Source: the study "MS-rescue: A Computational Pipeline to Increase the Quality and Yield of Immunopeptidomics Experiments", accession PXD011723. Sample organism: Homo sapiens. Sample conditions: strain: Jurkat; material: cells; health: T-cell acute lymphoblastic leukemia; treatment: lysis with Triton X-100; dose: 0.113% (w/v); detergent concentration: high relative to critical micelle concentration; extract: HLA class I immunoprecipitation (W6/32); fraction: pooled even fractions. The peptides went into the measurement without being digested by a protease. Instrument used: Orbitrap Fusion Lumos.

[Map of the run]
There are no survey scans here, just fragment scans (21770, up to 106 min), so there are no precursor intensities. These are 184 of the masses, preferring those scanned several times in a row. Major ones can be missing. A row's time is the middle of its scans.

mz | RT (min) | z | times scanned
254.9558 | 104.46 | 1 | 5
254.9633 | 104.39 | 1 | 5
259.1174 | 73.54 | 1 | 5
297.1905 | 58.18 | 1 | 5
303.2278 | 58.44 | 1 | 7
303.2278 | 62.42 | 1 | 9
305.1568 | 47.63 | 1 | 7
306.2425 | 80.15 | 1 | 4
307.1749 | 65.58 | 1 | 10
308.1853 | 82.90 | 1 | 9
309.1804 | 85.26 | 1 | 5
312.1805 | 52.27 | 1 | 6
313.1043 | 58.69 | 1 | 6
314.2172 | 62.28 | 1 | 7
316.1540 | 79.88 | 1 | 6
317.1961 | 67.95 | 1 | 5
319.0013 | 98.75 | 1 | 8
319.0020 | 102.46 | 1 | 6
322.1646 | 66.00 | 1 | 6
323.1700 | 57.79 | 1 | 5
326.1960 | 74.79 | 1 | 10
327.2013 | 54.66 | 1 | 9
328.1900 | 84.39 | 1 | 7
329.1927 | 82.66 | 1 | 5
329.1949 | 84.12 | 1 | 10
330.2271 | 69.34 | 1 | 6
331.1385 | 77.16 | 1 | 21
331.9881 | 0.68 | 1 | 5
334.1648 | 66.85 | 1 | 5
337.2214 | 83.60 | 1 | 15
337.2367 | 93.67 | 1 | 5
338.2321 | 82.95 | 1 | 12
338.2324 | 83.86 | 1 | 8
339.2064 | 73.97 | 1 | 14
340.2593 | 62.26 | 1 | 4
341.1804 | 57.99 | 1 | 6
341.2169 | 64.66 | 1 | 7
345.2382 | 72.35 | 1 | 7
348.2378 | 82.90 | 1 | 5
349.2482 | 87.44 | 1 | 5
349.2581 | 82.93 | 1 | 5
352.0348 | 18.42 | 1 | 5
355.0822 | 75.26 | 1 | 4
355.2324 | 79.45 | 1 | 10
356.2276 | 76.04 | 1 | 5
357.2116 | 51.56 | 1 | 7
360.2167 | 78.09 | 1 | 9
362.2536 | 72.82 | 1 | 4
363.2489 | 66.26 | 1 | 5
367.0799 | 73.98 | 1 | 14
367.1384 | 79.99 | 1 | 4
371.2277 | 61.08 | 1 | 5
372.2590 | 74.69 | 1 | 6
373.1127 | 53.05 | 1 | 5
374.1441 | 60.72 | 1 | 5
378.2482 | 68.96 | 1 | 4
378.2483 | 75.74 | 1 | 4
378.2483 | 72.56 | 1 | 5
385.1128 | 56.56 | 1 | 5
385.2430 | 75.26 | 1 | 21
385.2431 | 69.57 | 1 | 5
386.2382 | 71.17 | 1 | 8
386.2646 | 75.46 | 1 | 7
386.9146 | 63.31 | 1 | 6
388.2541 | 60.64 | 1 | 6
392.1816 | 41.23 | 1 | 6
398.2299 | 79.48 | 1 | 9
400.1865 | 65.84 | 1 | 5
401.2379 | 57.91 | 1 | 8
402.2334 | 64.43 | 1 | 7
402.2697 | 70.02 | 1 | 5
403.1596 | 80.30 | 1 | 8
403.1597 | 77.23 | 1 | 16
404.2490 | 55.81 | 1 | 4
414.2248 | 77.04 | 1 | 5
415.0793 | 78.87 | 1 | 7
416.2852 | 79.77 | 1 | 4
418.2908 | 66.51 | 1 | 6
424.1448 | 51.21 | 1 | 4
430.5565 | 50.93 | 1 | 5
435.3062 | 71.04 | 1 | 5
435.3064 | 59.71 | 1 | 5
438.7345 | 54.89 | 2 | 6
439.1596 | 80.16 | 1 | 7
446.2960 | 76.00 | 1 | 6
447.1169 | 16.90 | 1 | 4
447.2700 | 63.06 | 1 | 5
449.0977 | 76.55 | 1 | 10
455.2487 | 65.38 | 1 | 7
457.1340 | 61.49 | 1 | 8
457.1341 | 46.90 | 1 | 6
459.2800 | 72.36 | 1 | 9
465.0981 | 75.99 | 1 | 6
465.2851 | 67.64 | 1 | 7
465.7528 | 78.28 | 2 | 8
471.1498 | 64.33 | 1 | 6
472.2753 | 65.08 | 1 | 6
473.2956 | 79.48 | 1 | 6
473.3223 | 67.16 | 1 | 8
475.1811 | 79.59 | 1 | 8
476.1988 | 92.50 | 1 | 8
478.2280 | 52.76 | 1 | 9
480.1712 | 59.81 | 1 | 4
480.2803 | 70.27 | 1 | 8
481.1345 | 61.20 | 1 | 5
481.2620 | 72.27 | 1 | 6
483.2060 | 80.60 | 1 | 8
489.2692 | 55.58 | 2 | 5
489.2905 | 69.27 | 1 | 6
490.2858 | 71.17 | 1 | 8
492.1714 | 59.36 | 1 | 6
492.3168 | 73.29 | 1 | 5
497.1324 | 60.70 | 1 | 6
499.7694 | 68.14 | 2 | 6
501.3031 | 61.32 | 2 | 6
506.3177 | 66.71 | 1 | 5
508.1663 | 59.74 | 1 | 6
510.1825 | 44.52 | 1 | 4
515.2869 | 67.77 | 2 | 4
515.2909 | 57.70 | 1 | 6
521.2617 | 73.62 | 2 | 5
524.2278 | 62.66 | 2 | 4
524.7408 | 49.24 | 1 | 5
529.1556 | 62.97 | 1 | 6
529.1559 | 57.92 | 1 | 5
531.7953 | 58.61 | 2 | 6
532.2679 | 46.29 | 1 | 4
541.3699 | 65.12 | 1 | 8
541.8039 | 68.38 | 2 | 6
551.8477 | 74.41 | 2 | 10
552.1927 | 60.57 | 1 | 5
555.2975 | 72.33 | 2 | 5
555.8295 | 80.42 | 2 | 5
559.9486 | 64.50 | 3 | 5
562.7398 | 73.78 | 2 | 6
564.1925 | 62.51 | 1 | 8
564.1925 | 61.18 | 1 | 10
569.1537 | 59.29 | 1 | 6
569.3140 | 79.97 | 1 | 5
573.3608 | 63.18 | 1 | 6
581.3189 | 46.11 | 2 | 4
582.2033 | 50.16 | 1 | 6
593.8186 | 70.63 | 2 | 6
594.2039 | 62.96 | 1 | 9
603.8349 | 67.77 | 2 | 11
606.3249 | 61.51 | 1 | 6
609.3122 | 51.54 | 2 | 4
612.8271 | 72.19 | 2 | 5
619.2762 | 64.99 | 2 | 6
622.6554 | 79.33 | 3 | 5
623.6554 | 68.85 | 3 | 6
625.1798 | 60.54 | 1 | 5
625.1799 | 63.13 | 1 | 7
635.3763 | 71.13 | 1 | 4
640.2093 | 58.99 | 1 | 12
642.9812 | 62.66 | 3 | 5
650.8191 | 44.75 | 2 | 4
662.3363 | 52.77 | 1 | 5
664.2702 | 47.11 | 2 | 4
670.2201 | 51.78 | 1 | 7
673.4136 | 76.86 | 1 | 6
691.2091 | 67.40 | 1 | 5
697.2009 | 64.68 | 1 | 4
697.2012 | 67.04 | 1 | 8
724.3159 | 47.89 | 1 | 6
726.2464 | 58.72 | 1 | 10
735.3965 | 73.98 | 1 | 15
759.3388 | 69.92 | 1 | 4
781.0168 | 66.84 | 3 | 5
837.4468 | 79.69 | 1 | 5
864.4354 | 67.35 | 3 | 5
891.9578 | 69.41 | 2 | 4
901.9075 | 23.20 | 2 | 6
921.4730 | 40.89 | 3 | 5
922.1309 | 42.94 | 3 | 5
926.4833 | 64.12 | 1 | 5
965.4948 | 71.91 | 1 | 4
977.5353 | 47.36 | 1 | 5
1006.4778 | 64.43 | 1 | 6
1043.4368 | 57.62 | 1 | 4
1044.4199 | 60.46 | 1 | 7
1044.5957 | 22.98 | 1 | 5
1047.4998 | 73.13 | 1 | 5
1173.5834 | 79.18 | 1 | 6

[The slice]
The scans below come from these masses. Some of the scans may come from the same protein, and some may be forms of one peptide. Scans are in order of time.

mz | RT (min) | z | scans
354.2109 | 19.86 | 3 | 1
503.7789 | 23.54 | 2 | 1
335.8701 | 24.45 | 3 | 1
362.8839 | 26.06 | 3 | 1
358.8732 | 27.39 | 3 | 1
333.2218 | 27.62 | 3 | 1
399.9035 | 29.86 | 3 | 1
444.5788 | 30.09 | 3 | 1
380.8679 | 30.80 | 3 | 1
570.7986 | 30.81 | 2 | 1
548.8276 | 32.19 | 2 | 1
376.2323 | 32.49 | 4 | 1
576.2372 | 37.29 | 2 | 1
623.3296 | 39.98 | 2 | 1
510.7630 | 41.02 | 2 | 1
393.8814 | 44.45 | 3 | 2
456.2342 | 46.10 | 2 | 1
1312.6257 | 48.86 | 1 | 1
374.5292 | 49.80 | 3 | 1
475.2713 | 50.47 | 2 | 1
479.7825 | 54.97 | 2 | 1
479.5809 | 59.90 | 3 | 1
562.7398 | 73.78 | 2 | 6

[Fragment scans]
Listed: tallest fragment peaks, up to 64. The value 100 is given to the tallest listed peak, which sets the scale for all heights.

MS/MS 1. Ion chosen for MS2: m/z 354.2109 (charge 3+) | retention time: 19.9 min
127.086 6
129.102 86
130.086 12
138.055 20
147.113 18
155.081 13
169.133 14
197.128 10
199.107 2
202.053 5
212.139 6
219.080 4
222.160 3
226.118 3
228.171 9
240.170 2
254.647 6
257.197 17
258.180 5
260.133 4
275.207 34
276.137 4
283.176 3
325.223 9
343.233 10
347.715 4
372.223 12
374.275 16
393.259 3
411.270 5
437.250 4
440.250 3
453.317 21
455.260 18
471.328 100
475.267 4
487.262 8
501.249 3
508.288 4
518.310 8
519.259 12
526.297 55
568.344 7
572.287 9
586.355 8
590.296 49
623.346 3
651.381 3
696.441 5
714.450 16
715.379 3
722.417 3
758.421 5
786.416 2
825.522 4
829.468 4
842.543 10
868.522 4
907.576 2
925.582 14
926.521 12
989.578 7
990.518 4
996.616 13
Candidates, best first:
1) AM[Oxidation]KKDPVKK: 99%
Peak annotations: 129.102 y1-H2O; 130.086 y1-NH3; 147.113 y1; 155.081 b2-CH4SO; 169.133 internal-PV-CO; 197.128 internal-PV; 219.080 b2; 228.171 internal-VK; 257.197 y2-H2O; 258.180 y2-NH3; 275.207 y2; 276.137 internal-M[Oxidation]K; 283.176 b3-CH4SO; 325.223 internal-PVK; 372.223 internal-KKD; 374.275 y3; 411.270 b4-CH4SO; 440.250 internal-KDPV; 453.317 y4-H2O; 471.328 y4; 475.267 b4; 519.259 internal-M[Oxidation]KKD; 526.297 b5-CH4SO; 568.344 y5-H2O; 572.287 b5-H2O; 586.355 y5; 590.296 b5; 623.346 b6-CH4SO; 696.441 y6-H2O; 714.450 y6; 722.417 b7-CH4SO; 758.421 a7; 786.416 b7; 825.522 y7-NH3; 842.543 y7; 925.582 y8-CH4SO; 989.578 y8

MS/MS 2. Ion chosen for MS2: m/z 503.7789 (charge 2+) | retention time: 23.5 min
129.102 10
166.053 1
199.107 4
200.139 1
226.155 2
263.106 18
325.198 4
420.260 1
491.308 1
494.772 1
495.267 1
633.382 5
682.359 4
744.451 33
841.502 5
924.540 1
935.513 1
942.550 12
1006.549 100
Candidates, best first:
1) APRPPPKPM[Oxidation]: 99%
Peak annotations: 166.053 y1; 199.107 y2-CH4SO; 263.106 y2; 325.198 b3; 420.260 internal-PPPK; 494.772 p-H2O²⁺; 495.267 p-NH3²⁺; 682.359 y6; 744.451 b7; 841.502 b8; 935.513 y8; 1006.549 p

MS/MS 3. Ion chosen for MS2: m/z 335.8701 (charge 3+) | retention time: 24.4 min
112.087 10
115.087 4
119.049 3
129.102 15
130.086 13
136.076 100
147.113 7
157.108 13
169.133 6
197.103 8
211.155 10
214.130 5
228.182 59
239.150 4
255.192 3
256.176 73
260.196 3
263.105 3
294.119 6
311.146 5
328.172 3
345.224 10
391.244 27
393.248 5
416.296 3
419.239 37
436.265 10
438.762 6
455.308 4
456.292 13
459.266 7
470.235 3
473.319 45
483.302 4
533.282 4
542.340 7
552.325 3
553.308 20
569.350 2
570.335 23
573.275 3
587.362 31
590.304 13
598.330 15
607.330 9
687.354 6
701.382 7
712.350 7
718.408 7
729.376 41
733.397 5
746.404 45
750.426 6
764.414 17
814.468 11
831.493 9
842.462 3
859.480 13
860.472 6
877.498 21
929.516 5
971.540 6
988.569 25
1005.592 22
Candidates, best first:
1) RVYNGRLK: 99%
Peak annotations: 112.087 imm R-NH3; 129.102 y1-H2O; 130.086 y1-NH3; 136.076 imm Y; 147.113 y1; 214.130 internal-GR; 228.182 a2; 239.150 b2-NH3; 256.176 b2; 260.196 y2; 328.172 internal-NGR; 391.244 a3; 416.296 y3; 419.239 b3; 455.308 y4-H2O; 456.292 y4-NH3; 473.319 y4; 533.282 b4; 570.335 y5-NH3; 573.275 b5-NH3; 587.362 y5; 590.304 b5; 718.408 a6; 729.376 b6-NH3; 733.397 y6-NH3; 746.404 b6; 750.426 y6; 831.493 a7; 842.462 b7-NH3; 859.480 b7; 1005.592 p

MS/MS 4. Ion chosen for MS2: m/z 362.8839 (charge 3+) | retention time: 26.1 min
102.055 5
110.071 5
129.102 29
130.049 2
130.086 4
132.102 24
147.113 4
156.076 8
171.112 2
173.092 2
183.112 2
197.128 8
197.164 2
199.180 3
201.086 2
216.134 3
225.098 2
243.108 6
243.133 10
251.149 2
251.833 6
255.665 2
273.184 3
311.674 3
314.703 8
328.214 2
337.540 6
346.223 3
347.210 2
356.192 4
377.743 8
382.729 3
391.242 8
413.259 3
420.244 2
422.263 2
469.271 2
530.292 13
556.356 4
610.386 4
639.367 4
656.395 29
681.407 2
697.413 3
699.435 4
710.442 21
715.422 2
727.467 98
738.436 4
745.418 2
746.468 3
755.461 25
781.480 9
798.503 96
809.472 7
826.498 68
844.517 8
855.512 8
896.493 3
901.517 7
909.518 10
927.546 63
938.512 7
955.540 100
Candidates, best first:
1) RRKSQVAEL: 99%
Peak annotations: 102.055 imm E; 132.102 y1; 243.133 y2-H2O; 255.665 b4-H2O²⁺; 469.271 b8-H2O²⁺; 639.367 b5-NH3; 656.395 b5; 727.467 a6; 738.436 b6-NH3; 755.461 b6; 798.503 a7; 809.472 b7-NH3; 826.498 b7; 927.546 a8; 938.512 b8-NH3; 955.540 b8

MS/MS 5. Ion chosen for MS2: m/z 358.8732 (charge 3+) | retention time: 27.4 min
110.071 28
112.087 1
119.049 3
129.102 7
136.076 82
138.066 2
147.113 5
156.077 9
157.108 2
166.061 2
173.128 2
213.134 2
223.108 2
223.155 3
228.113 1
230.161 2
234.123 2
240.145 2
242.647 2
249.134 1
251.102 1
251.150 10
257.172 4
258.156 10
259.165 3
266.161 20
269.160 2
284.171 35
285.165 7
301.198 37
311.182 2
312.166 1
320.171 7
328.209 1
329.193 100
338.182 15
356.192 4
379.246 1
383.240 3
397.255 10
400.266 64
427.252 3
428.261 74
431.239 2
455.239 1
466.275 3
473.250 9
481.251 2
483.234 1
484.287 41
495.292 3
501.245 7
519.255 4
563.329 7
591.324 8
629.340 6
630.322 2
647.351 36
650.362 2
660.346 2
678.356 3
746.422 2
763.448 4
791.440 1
Candidates, best first:
1) RTAVYSLHK: 99%
Peak annotations: 110.071 imm H; 112.087 imm R-NH3; 129.102 y1-H2O; 136.076 imm Y; 147.113 y1; 223.108 internal-YS-CO; 223.155 internal-LH-CO; 230.161 a2; 240.145 b2-H2O; 242.647 y4²⁺; 251.102 internal-YS; 251.150 internal-LH; 258.156 b2; 266.161 y2-H2O; 284.171 y2; 301.198 a3; 311.182 b3-H2O; 312.166 b3-NH3; 320.171 internal-SLH-H2O; 329.193 b3; 338.182 internal-SLH; 379.246 y3-H2O; 397.255 y3; 400.266 a4; 428.261 b4; 466.275 y4-H2O; 484.287 y4; 501.245 internal-YSLH; 563.329 a5; 591.324 b5; 629.340 y5-H2O; 630.322 y5-NH3; 647.351 y5; 650.362 a6; 660.346 b6-H2O; 678.356 b6; 746.422 y6; 763.448 a7; 791.440 b7

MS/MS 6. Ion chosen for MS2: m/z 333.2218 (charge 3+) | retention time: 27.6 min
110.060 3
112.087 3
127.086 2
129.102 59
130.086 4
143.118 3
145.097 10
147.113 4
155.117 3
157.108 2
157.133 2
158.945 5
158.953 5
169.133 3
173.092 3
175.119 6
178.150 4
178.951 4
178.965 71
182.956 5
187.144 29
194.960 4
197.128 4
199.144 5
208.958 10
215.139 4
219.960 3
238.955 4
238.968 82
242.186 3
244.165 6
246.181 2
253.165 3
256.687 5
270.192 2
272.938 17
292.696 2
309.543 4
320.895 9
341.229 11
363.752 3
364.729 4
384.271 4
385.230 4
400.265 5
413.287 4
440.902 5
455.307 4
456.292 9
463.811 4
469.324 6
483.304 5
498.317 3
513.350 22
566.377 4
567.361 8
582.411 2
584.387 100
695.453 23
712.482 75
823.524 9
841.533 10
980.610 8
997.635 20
Candidates, best first:
1) ATLKALRPK: 99%
Peak annotations: 112.087 imm R-NH3; 129.102 y1-H2O; 130.086 y1-NH3; 145.097 a2; 147.113 y1; 173.092 b2; 244.165 y2; 292.696 y5²⁺; 309.543 y8³⁺; 341.229 internal-ALR; 400.265 y3; 413.287 y7²⁺; 463.811 y8²⁺; 469.324 internal-KALR; 513.350 y4; 567.361 y5-NH3; 584.387 y5; 695.453 y6-NH3; 712.482 y6

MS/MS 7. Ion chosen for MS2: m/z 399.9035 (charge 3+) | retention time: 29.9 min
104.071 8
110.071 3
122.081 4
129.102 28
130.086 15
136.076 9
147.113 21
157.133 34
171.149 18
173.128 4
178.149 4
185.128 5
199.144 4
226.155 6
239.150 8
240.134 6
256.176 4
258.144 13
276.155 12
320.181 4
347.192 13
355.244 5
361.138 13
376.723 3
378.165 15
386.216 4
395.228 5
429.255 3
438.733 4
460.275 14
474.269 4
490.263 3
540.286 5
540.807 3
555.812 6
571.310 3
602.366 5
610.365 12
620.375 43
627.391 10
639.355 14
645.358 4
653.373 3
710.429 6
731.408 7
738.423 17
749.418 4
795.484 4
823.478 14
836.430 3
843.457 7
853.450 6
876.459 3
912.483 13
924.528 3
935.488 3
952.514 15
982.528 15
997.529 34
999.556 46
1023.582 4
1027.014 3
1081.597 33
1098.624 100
Candidates, best first:
1) VVRPTGQLAEK: 99%
Peak annotations: 129.102 y1-H2O; 130.086 y1-NH3; 147.113 y1; 157.133 internal-LA-CO; 171.149 a2; 185.128 internal-LA; 199.144 b2; 256.176 internal-VR; 258.144 y2-H2O; 276.155 y2; 347.192 y3; 355.244 b3; 460.275 y4; 540.807 y10-H2O²⁺; 571.310 y5-NH3; 610.365 b6; 645.358 y6; 710.429 a7; 738.423 b7; 843.457 y8; 982.528 y9-NH3; 999.556 y9; 1081.597 y10-NH3; 1098.624 y10

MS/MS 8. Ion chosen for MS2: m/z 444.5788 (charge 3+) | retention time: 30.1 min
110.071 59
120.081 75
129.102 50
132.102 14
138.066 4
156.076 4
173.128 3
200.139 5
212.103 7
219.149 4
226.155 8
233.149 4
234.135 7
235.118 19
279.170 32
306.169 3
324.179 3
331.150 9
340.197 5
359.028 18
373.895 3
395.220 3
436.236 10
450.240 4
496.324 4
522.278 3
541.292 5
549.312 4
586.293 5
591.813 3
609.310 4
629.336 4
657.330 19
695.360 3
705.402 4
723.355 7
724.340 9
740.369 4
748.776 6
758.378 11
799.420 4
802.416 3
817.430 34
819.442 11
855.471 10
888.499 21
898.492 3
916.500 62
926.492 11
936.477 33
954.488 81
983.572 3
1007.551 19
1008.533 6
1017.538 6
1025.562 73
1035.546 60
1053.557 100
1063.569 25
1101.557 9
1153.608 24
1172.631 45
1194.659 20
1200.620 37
Candidates, best first:
1) HPNKPKDHVFL: 99%
Peak annotations: 110.071 imm H; 120.081 imm F; 132.102 y1; 212.103 internal-PN; 226.155 internal-KP; 235.118 b2; 279.170 y2; 331.150 b3-H2O; 340.197 internal-PNK; 549.312 y9²⁺; 591.813 b10-H2O²⁺; 799.420 b7-H2O; 817.430 b7; 855.471 y7; 926.492 a8; 936.477 b8-H2O; 954.488 b8; 983.572 y8; 1025.562 a9; 1035.546 b9-H2O; 1053.557 b9; 1172.631 a10; 1194.659 y10; 1200.620 b10

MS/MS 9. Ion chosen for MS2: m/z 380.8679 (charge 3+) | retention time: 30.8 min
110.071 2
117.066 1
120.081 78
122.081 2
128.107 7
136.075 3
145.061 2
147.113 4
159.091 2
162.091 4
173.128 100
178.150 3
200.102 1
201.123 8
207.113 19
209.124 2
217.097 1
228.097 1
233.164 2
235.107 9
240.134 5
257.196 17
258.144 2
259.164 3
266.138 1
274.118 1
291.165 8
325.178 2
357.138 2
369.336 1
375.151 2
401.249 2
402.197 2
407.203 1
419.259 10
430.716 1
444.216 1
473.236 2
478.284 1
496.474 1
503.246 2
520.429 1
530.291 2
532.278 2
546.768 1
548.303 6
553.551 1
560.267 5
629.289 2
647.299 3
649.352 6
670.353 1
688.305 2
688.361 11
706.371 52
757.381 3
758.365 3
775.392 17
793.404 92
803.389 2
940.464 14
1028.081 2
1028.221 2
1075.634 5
Candidates, best first:
1) SIFSGTEKGSK: 99%
Peak annotations: 117.066 internal-SG-CO; 120.081 imm F; 145.061 internal-SG; 147.113 y1; 173.128 a2; 201.123 b2; 207.113 internal-FS-CO; 217.097 internal-FS-H2O; 235.107 internal-FS; 240.134 internal-EK-H2O; 258.144 internal-EK; 266.138 y5-NH3²⁺; 291.165 y3; 325.178 y6²⁺; 375.151 internal-SGTE; 401.249 y4-H2O; 402.197 internal-EKGS; 419.259 y4; 530.291 y5-H2O; 548.303 y5; 649.352 y6; 688.361 y7-H2O; 706.371 y7; 775.392 y8-H2O; 793.404 y8; 940.464 y9

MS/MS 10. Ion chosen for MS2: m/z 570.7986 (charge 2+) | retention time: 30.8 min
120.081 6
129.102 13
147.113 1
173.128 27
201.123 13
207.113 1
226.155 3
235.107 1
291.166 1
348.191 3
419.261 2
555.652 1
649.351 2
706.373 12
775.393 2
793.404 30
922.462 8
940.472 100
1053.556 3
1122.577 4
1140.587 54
The same neutral mass as scan 9, at another charge and at about the same time. The peaks in common include scan 9's b2, y1, y3, y4, y6, y7, y8 and y9.
Candidates, best first:
1) SIFSGTEKGSK: 99%
Peak annotations: 120.081 imm F; 129.102 y1-H2O; 147.113 y1; 173.128 a2; 201.123 b2; 207.113 internal-FS-CO; 235.107 internal-FS; 291.166 y3; 348.191 b3; 419.261 y4; 649.351 y6; 706.373 y7; 775.393 y8-H2O; 793.404 y8; 922.462 y9-H2O; 940.472 y9; 1053.556 y10; 1140.587 p

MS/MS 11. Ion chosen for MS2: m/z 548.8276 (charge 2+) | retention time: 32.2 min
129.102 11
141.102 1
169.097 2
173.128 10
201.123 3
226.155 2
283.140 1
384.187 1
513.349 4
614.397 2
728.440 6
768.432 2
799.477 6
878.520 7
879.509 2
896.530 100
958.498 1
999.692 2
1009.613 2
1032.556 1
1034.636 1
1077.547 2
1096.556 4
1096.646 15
Candidates, best first:
1) SLPANTPLRK: 99%
Peak annotations: 129.102 y1-H2O; 141.102 internal-PA-CO; 169.097 internal-PA; 173.128 a2; 201.123 b2; 283.140 internal-PAN; 384.187 internal-PANT; 513.349 y4; 614.397 y5; 728.440 y6; 799.477 y7; 878.520 y8-H2O; 879.509 y8-NH3; 896.530 y8; 1009.613 y9; 1096.646 p

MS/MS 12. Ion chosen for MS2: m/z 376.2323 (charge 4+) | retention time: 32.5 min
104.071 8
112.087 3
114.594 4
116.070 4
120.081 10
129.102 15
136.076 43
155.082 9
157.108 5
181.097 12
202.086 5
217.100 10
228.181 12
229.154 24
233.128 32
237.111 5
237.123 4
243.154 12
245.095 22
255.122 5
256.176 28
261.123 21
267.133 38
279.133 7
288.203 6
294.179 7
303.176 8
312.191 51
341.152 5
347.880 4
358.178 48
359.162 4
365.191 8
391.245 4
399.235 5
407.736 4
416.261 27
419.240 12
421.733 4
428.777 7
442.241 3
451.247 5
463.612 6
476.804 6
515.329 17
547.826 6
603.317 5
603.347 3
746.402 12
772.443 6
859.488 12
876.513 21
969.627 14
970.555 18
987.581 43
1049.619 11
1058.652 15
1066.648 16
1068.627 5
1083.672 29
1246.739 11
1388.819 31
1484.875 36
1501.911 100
Compared with scan 3, the neutral mass is about 496.31 Da heavier. The peaks in common include that scan's b2, b3, b6 and b7. Shifted by that mass: that scan's y4 to 969.627 (y8 here), y5 to 1083.672 (y9 here), y6 to 1246.739 (y10 here).
Candidates, best first:
1) RVYNGRLKVQRL: 99%
Peak annotations: 112.087 imm R-NH3; 120.081 b2-NH3²⁺; 136.076 imm Y; 228.181 a2; 256.176 b2; 288.203 y2; 365.191 b6-NH3²⁺; 391.245 a3; 399.235 y3-NH3; 416.261 y3; 419.240 b3; 421.733 b7-NH3²⁺; 476.804 y8-NH3²⁺; 515.329 y4; 746.402 b6; 859.488 b7; 969.627 y8; 970.555 b8-NH3; 987.581 b8; 1066.648 y9-NH3; 1083.672 y9; 1246.739 y10; 1501.911 p

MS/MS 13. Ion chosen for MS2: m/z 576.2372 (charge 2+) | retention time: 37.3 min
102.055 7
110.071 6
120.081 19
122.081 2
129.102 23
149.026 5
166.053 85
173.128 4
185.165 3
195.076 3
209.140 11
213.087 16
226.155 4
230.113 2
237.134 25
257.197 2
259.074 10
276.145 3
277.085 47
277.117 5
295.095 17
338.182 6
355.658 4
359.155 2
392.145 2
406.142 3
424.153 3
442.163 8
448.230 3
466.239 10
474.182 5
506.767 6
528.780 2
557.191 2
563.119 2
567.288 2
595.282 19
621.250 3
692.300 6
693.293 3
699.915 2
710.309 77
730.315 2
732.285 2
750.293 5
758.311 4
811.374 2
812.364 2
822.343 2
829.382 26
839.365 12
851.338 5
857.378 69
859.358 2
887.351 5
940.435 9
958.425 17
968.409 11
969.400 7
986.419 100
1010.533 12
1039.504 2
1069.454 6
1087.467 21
Candidates, best first:
1) HVTQEDFEM[Oxidation]: 99%
Peak annotations: 102.055 imm E; 110.071 imm H; 120.081 imm F; 166.053 y1; 209.140 a2; 230.113 internal-TQ; 237.134 b2; 277.085 y2-H2O; 277.117 internal-FE; 295.095 y2; 338.182 b3; 355.658 b6²⁺; 359.155 internal-TQE; 392.145 internal-EDF; 424.153 y3-H2O; 442.163 y3; 448.230 b4-H2O; 466.239 b4; 474.182 internal-TQED; 557.191 y4; 567.288 a5; 595.282 b5; 692.300 b6-H2O; 710.309 b6; 750.293 y6-CH4SO; 829.382 a7; 839.365 b7-H2O; 851.338 y7-CH4SO; 857.378 b7; 958.425 a8; 968.409 b8-H2O; 969.400 b8-NH3; 986.419 b8

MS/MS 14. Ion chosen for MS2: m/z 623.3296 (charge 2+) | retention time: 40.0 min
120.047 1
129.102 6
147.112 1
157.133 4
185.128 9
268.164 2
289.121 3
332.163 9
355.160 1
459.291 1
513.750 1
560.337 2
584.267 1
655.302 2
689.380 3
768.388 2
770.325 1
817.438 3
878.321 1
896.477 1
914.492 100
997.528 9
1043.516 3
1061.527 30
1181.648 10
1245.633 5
Candidates, best first:
1) ALM[Oxidation]PQETQALK: 99%
Peak annotations: 129.102 y1-H2O; 147.112 y1; 157.133 a2; 185.128 b2; 268.164 b3-CH4SO; 332.163 b3; 355.160 internal-PQE; 459.291 y4; 560.337 y5; 584.267 internal-PQETQ; 655.302 internal-PQETQA; 689.380 y6; 817.438 y7; 896.477 y8-H2O; 914.492 y8; 997.528 y9-CH4SO; 1043.516 y9-H2O; 1061.527 y9

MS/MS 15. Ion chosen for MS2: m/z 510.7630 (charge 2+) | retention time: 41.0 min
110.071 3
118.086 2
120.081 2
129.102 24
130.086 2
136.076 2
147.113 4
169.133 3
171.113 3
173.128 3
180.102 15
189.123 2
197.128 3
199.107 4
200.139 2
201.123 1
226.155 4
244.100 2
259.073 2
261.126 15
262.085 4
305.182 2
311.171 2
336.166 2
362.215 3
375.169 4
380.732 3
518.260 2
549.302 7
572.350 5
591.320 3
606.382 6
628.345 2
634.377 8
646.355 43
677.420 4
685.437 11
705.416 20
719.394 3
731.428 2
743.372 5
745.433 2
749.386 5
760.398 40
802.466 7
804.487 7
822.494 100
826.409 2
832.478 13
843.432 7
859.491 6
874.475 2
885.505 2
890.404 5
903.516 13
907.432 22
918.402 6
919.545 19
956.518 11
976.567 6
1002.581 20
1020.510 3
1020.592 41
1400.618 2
Candidates, best first:
1) IM[Oxidation]NPPFGTK: 99%
Peak annotations: 120.081 imm F; 129.102 y1-H2O; 130.086 y1-NH3; 147.113 y1; 197.128 b2-CH4SO; 261.126 b2; 305.182 y3; 311.171 b3-CH4SO; 375.169 b3; 549.302 y5; 628.345 y6-H2O; 646.355 y6; 743.372 y7-NH3; 760.398 y7; 843.432 y8-CH4SO; 890.404 y8-NH3; 907.432 y8; 1020.510 p

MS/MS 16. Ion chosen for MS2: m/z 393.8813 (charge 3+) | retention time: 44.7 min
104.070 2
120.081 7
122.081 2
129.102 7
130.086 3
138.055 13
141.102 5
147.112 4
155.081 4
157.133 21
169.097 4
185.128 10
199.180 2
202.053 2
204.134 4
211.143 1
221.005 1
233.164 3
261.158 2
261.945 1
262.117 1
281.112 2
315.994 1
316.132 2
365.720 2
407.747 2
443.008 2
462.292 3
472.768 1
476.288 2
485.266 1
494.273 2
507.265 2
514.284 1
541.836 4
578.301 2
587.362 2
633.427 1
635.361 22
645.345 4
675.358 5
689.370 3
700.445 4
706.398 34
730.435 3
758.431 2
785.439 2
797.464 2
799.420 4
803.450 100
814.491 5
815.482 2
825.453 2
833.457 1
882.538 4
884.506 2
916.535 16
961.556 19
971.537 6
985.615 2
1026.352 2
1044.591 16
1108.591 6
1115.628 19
Candidates, best first:
1) AM[Oxidation]FNIRNIGK: 90%
Peak annotations: 120.081 imm F; 129.102 y1-H2O; 130.086 y1-NH3; 147.112 y1; 155.081 b2-CH4SO; 204.134 y2; 407.747 y7²⁺; 472.768 y8-NH3²⁺; 587.362 y5; 700.445 y6; 797.464 y7-NH3; 799.420 b7-CH4SO; 814.491 y7; 961.556 y8; 1044.591 y9-CH4SO; 1108.591 y9

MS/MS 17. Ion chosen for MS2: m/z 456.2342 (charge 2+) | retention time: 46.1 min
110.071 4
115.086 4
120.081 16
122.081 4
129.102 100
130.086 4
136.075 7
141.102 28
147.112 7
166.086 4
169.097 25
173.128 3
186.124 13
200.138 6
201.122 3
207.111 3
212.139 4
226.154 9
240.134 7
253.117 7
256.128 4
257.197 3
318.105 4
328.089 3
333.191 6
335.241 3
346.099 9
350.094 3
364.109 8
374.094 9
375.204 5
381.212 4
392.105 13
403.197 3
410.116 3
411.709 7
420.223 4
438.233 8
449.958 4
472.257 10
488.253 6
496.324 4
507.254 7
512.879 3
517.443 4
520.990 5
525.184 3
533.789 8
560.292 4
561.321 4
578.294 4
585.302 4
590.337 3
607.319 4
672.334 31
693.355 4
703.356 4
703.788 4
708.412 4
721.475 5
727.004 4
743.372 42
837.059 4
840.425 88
Candidates, best first:
1) APASFGKSF: 99%
Peak annotations: 120.081 imm F; 141.102 a2; 166.086 y1; 169.097 b2; 186.124 internal-GK; 212.139 a3; 240.134 b3; 253.117 y2; 256.128 internal-PAS; 333.191 internal-FGK; 381.212 y3; 403.197 internal-PASF; 411.709 y8-H2O²⁺; 420.223 y4-H2O; 438.233 y4; 585.302 y5; 672.334 y6; 743.372 y7; 840.425 y8

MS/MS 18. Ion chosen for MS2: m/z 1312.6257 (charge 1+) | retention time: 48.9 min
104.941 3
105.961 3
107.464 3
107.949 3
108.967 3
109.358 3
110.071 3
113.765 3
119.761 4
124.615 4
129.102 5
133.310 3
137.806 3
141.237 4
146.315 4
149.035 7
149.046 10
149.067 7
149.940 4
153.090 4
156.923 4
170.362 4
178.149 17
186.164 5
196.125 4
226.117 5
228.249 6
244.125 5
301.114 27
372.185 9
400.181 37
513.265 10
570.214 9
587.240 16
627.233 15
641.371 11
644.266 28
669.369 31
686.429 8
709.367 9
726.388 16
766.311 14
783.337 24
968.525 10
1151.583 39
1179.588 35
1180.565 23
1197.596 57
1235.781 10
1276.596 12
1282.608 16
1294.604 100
Candidates, best first:
1) [Acetyl]-SGGGVIRGPAGNND: 90%
Peak annotations: 226.117 internal-GPA; 301.114 b4; 372.185 a5; 400.181 b5; 513.265 b6; 587.240 y6; 627.233 y7-NH3; 641.371 a7; 644.266 y7; 669.369 b7; 709.367 b8-NH3; 726.388 b8; 783.337 y8-NH3; 1151.583 a13; 1179.588 b13; 1294.604 p-H2O

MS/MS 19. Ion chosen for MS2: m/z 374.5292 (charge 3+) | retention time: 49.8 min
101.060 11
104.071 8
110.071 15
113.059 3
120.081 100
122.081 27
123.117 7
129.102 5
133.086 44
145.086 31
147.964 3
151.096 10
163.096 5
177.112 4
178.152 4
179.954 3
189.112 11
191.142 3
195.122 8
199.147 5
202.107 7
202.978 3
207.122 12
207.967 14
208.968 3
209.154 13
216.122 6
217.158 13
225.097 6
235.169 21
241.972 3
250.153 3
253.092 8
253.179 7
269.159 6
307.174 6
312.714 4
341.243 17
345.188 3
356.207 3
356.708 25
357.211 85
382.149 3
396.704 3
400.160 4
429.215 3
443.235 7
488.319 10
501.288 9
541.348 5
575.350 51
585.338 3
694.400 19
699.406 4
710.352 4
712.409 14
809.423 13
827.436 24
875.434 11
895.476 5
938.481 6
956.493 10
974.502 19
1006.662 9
Candidates, best first:
1) FFDHSTRIV: 99%
Peak annotations: 110.071 imm H; 120.081 imm F; 345.188 internal-STR; 356.708 y6²⁺; 400.160 internal-FDH; 488.319 y4; 575.350 y5; 694.400 y6-H2O; 712.409 y6; 809.423 y7-H2O; 827.436 y7; 956.493 y8-H2O; 974.502 y8

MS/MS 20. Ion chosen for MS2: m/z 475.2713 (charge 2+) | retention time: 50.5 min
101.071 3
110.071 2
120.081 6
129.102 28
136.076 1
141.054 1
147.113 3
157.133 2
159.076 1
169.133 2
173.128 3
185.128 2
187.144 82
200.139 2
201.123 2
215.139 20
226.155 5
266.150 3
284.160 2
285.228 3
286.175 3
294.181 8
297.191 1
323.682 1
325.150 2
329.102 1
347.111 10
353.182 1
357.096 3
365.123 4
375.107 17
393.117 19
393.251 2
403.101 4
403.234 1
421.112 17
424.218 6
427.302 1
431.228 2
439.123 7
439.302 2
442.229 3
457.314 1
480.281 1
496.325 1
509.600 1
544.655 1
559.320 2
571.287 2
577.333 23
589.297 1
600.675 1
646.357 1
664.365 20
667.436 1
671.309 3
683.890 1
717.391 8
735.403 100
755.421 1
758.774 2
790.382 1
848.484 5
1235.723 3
Candidates, best first:
1) TLASPSVFK: 99%
Peak annotations: 120.081 imm F; 129.102 y1-H2O; 147.113 y1; 157.133 internal-LA-CO; 159.076 internal-AS; 185.128 internal-LA; 187.144 a2; 215.139 b2; 266.150 internal-PSV-H2O; 284.160 internal-PSV; 286.175 b3; 294.181 y2; 323.682 y6-H2O²⁺; 393.251 y3; 431.228 internal-PSVF; 480.281 y4; 559.320 y5-H2O; 577.333 y5; 646.357 y6-H2O; 664.365 y6; 717.391 y7-H2O; 735.403 y7; 848.484 y8

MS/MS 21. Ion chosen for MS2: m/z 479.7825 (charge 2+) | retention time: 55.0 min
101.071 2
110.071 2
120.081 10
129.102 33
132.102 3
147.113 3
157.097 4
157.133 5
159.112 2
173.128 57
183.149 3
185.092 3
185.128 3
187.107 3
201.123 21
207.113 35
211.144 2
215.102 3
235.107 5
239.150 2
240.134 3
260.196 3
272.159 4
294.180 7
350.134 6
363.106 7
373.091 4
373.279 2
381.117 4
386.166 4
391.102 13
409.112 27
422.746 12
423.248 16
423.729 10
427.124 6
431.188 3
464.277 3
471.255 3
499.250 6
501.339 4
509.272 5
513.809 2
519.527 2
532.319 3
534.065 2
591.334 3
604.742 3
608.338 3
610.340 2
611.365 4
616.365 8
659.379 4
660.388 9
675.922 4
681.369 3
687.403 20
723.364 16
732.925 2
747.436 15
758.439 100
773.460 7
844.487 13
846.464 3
Candidates, best first:
1) SLAADQLLK: 99%
Peak annotations: 101.071 imm Q; 129.102 y1-H2O; 147.113 y1; 173.128 a2; 201.123 b2; 260.196 y2; 272.159 b3; 373.279 y3; 386.166 internal-AADQ; 501.339 y4; 616.365 y5; 687.403 y6; 758.439 y7

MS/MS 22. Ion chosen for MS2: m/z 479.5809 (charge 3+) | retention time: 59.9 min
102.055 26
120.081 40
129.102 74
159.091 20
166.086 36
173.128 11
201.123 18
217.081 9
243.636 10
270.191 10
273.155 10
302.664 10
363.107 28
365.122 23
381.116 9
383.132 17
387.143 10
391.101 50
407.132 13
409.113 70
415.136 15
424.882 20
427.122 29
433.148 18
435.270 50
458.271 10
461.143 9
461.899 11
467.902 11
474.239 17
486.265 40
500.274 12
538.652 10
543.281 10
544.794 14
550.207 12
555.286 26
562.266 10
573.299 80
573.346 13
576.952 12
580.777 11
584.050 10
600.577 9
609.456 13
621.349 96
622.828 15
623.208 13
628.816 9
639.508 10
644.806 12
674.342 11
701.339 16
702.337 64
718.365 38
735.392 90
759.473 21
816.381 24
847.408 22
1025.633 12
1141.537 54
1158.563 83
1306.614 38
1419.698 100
Candidates, best first:
1) IRSESENWRIF: 99%
Peak annotations: 102.055 imm E; 120.081 imm F; 159.091 imm W; 166.086 y1; 217.081 internal-SE; 243.636 b4²⁺; 270.191 b2; 302.664 y4-NH3²⁺; 435.270 y3; 458.271 a4; 486.265 b4; 555.286 b5-H2O; 573.299 b5; 621.349 y4; 674.342 a6; 702.337 b6; 718.365 y5-NH3; 735.392 y5; 816.381 b7; 847.408 y6-NH3; 1141.537 b9-NH3; 1158.563 b9; 1306.614 y10-NH3

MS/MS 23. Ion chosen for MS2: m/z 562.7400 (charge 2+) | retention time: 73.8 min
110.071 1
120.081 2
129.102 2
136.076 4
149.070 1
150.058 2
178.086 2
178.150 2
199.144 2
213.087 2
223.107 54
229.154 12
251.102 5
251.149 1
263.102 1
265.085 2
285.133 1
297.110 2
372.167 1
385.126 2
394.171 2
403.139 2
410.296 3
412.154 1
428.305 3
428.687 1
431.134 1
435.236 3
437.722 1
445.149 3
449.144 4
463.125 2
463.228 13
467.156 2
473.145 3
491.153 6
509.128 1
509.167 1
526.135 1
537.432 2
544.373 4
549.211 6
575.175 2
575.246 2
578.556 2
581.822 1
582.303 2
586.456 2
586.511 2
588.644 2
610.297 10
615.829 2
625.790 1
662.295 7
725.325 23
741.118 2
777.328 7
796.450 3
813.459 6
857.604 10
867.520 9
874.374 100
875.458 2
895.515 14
Candidates, best first:
1) SYPDIHFDM: 99%
Peak annotations: 110.071 imm H; 120.081 imm F; 136.076 imm Y; 150.058 y1; 213.087 internal-PD; 223.107 a2; 251.102 b2; 251.149 internal-IH; 263.102 internal-FD; 265.085 y2; 285.133 internal-HF; 412.154 y3; 428.687 y7-H2O²⁺; 463.228 internal-PDIH; 549.211 y4; 610.297 internal-PDIHF; 662.295 y5; 725.325 internal-PDIHFD; 777.328 y6; 874.374 y7

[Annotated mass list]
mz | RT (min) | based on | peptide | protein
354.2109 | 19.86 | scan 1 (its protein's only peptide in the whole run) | AM[Oxidation]KKDPVKK | HNRNPAB (rests on one peptide)
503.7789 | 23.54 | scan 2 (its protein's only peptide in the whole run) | APRPPPKPM[Oxidation] | RPS26P11 (or a close relative) (rests on one peptide)
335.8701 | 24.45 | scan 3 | RVYNGRLK | CFAP298
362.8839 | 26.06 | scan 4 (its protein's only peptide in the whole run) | RRKSQVAEL | NIFK (rests on one peptide)
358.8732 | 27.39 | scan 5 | RTAVYSLHK | METTL5
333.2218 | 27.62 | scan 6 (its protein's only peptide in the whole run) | ATLKALRPK | FKBP15 (rests on one peptide)
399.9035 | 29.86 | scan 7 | VVRPTGQLAEK | ZC3H4
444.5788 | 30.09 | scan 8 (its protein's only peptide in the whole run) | HPNKPKDHVFL | JPT2 (rests on one peptide)
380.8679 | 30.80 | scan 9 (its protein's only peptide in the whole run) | SIFSGTEKGSK | PAK2 (rests on one peptide)
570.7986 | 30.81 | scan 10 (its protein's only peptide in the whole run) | SIFSGTEKGSK | PAK2 (rests on one peptide)
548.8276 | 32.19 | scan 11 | SLPANTPLRK | CDCA2
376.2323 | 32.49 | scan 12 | RVYNGRLKVQRL | CFAP298
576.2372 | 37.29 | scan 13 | HVTQEDFEM[Oxidation] | PSMC5
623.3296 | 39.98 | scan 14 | ALM[Oxidation]PQETQALK | SEPTIN1
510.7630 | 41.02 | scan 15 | IM[Oxidation]NPPFGTK | METTL5
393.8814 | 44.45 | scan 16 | AM[Oxidation]FNIRNIGK | RPS3A
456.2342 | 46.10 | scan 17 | APASFGKSF | MVB12A
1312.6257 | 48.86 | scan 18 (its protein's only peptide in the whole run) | [Acetyl]-SGGGVIRGPAGNND | SRSF1 (rests on one peptide)
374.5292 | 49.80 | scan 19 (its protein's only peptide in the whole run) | FFDHSTRIV | DYNC1I2 (rests on one peptide)
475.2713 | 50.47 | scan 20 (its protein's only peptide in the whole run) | TLASPSVFK | BORA (rests on one peptide)
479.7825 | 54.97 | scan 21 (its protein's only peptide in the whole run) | SLAADQLLK | SRSF11 (rests on one peptide)
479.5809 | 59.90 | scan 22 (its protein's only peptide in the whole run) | IRSESENWRIF | GIGYF2 (rests on one peptide)
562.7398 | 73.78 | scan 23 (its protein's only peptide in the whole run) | SYPDIHFDM | IKZF2 (rests on one peptide)

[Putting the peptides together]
- Scans 3 and 12: 2 peptides of Cilia- and flagella-associated protein 298 (CFAP298, P57076). These scans cover residues 33-44 of its 290 residues.
- Scans 5 and 15: 2 peptides of rRNA N(6)-adenosine-methyltransferase METTL5 (METTL5, Q9NRN9). These scans cover residues 124-132 and 150-158 of its 209 residues.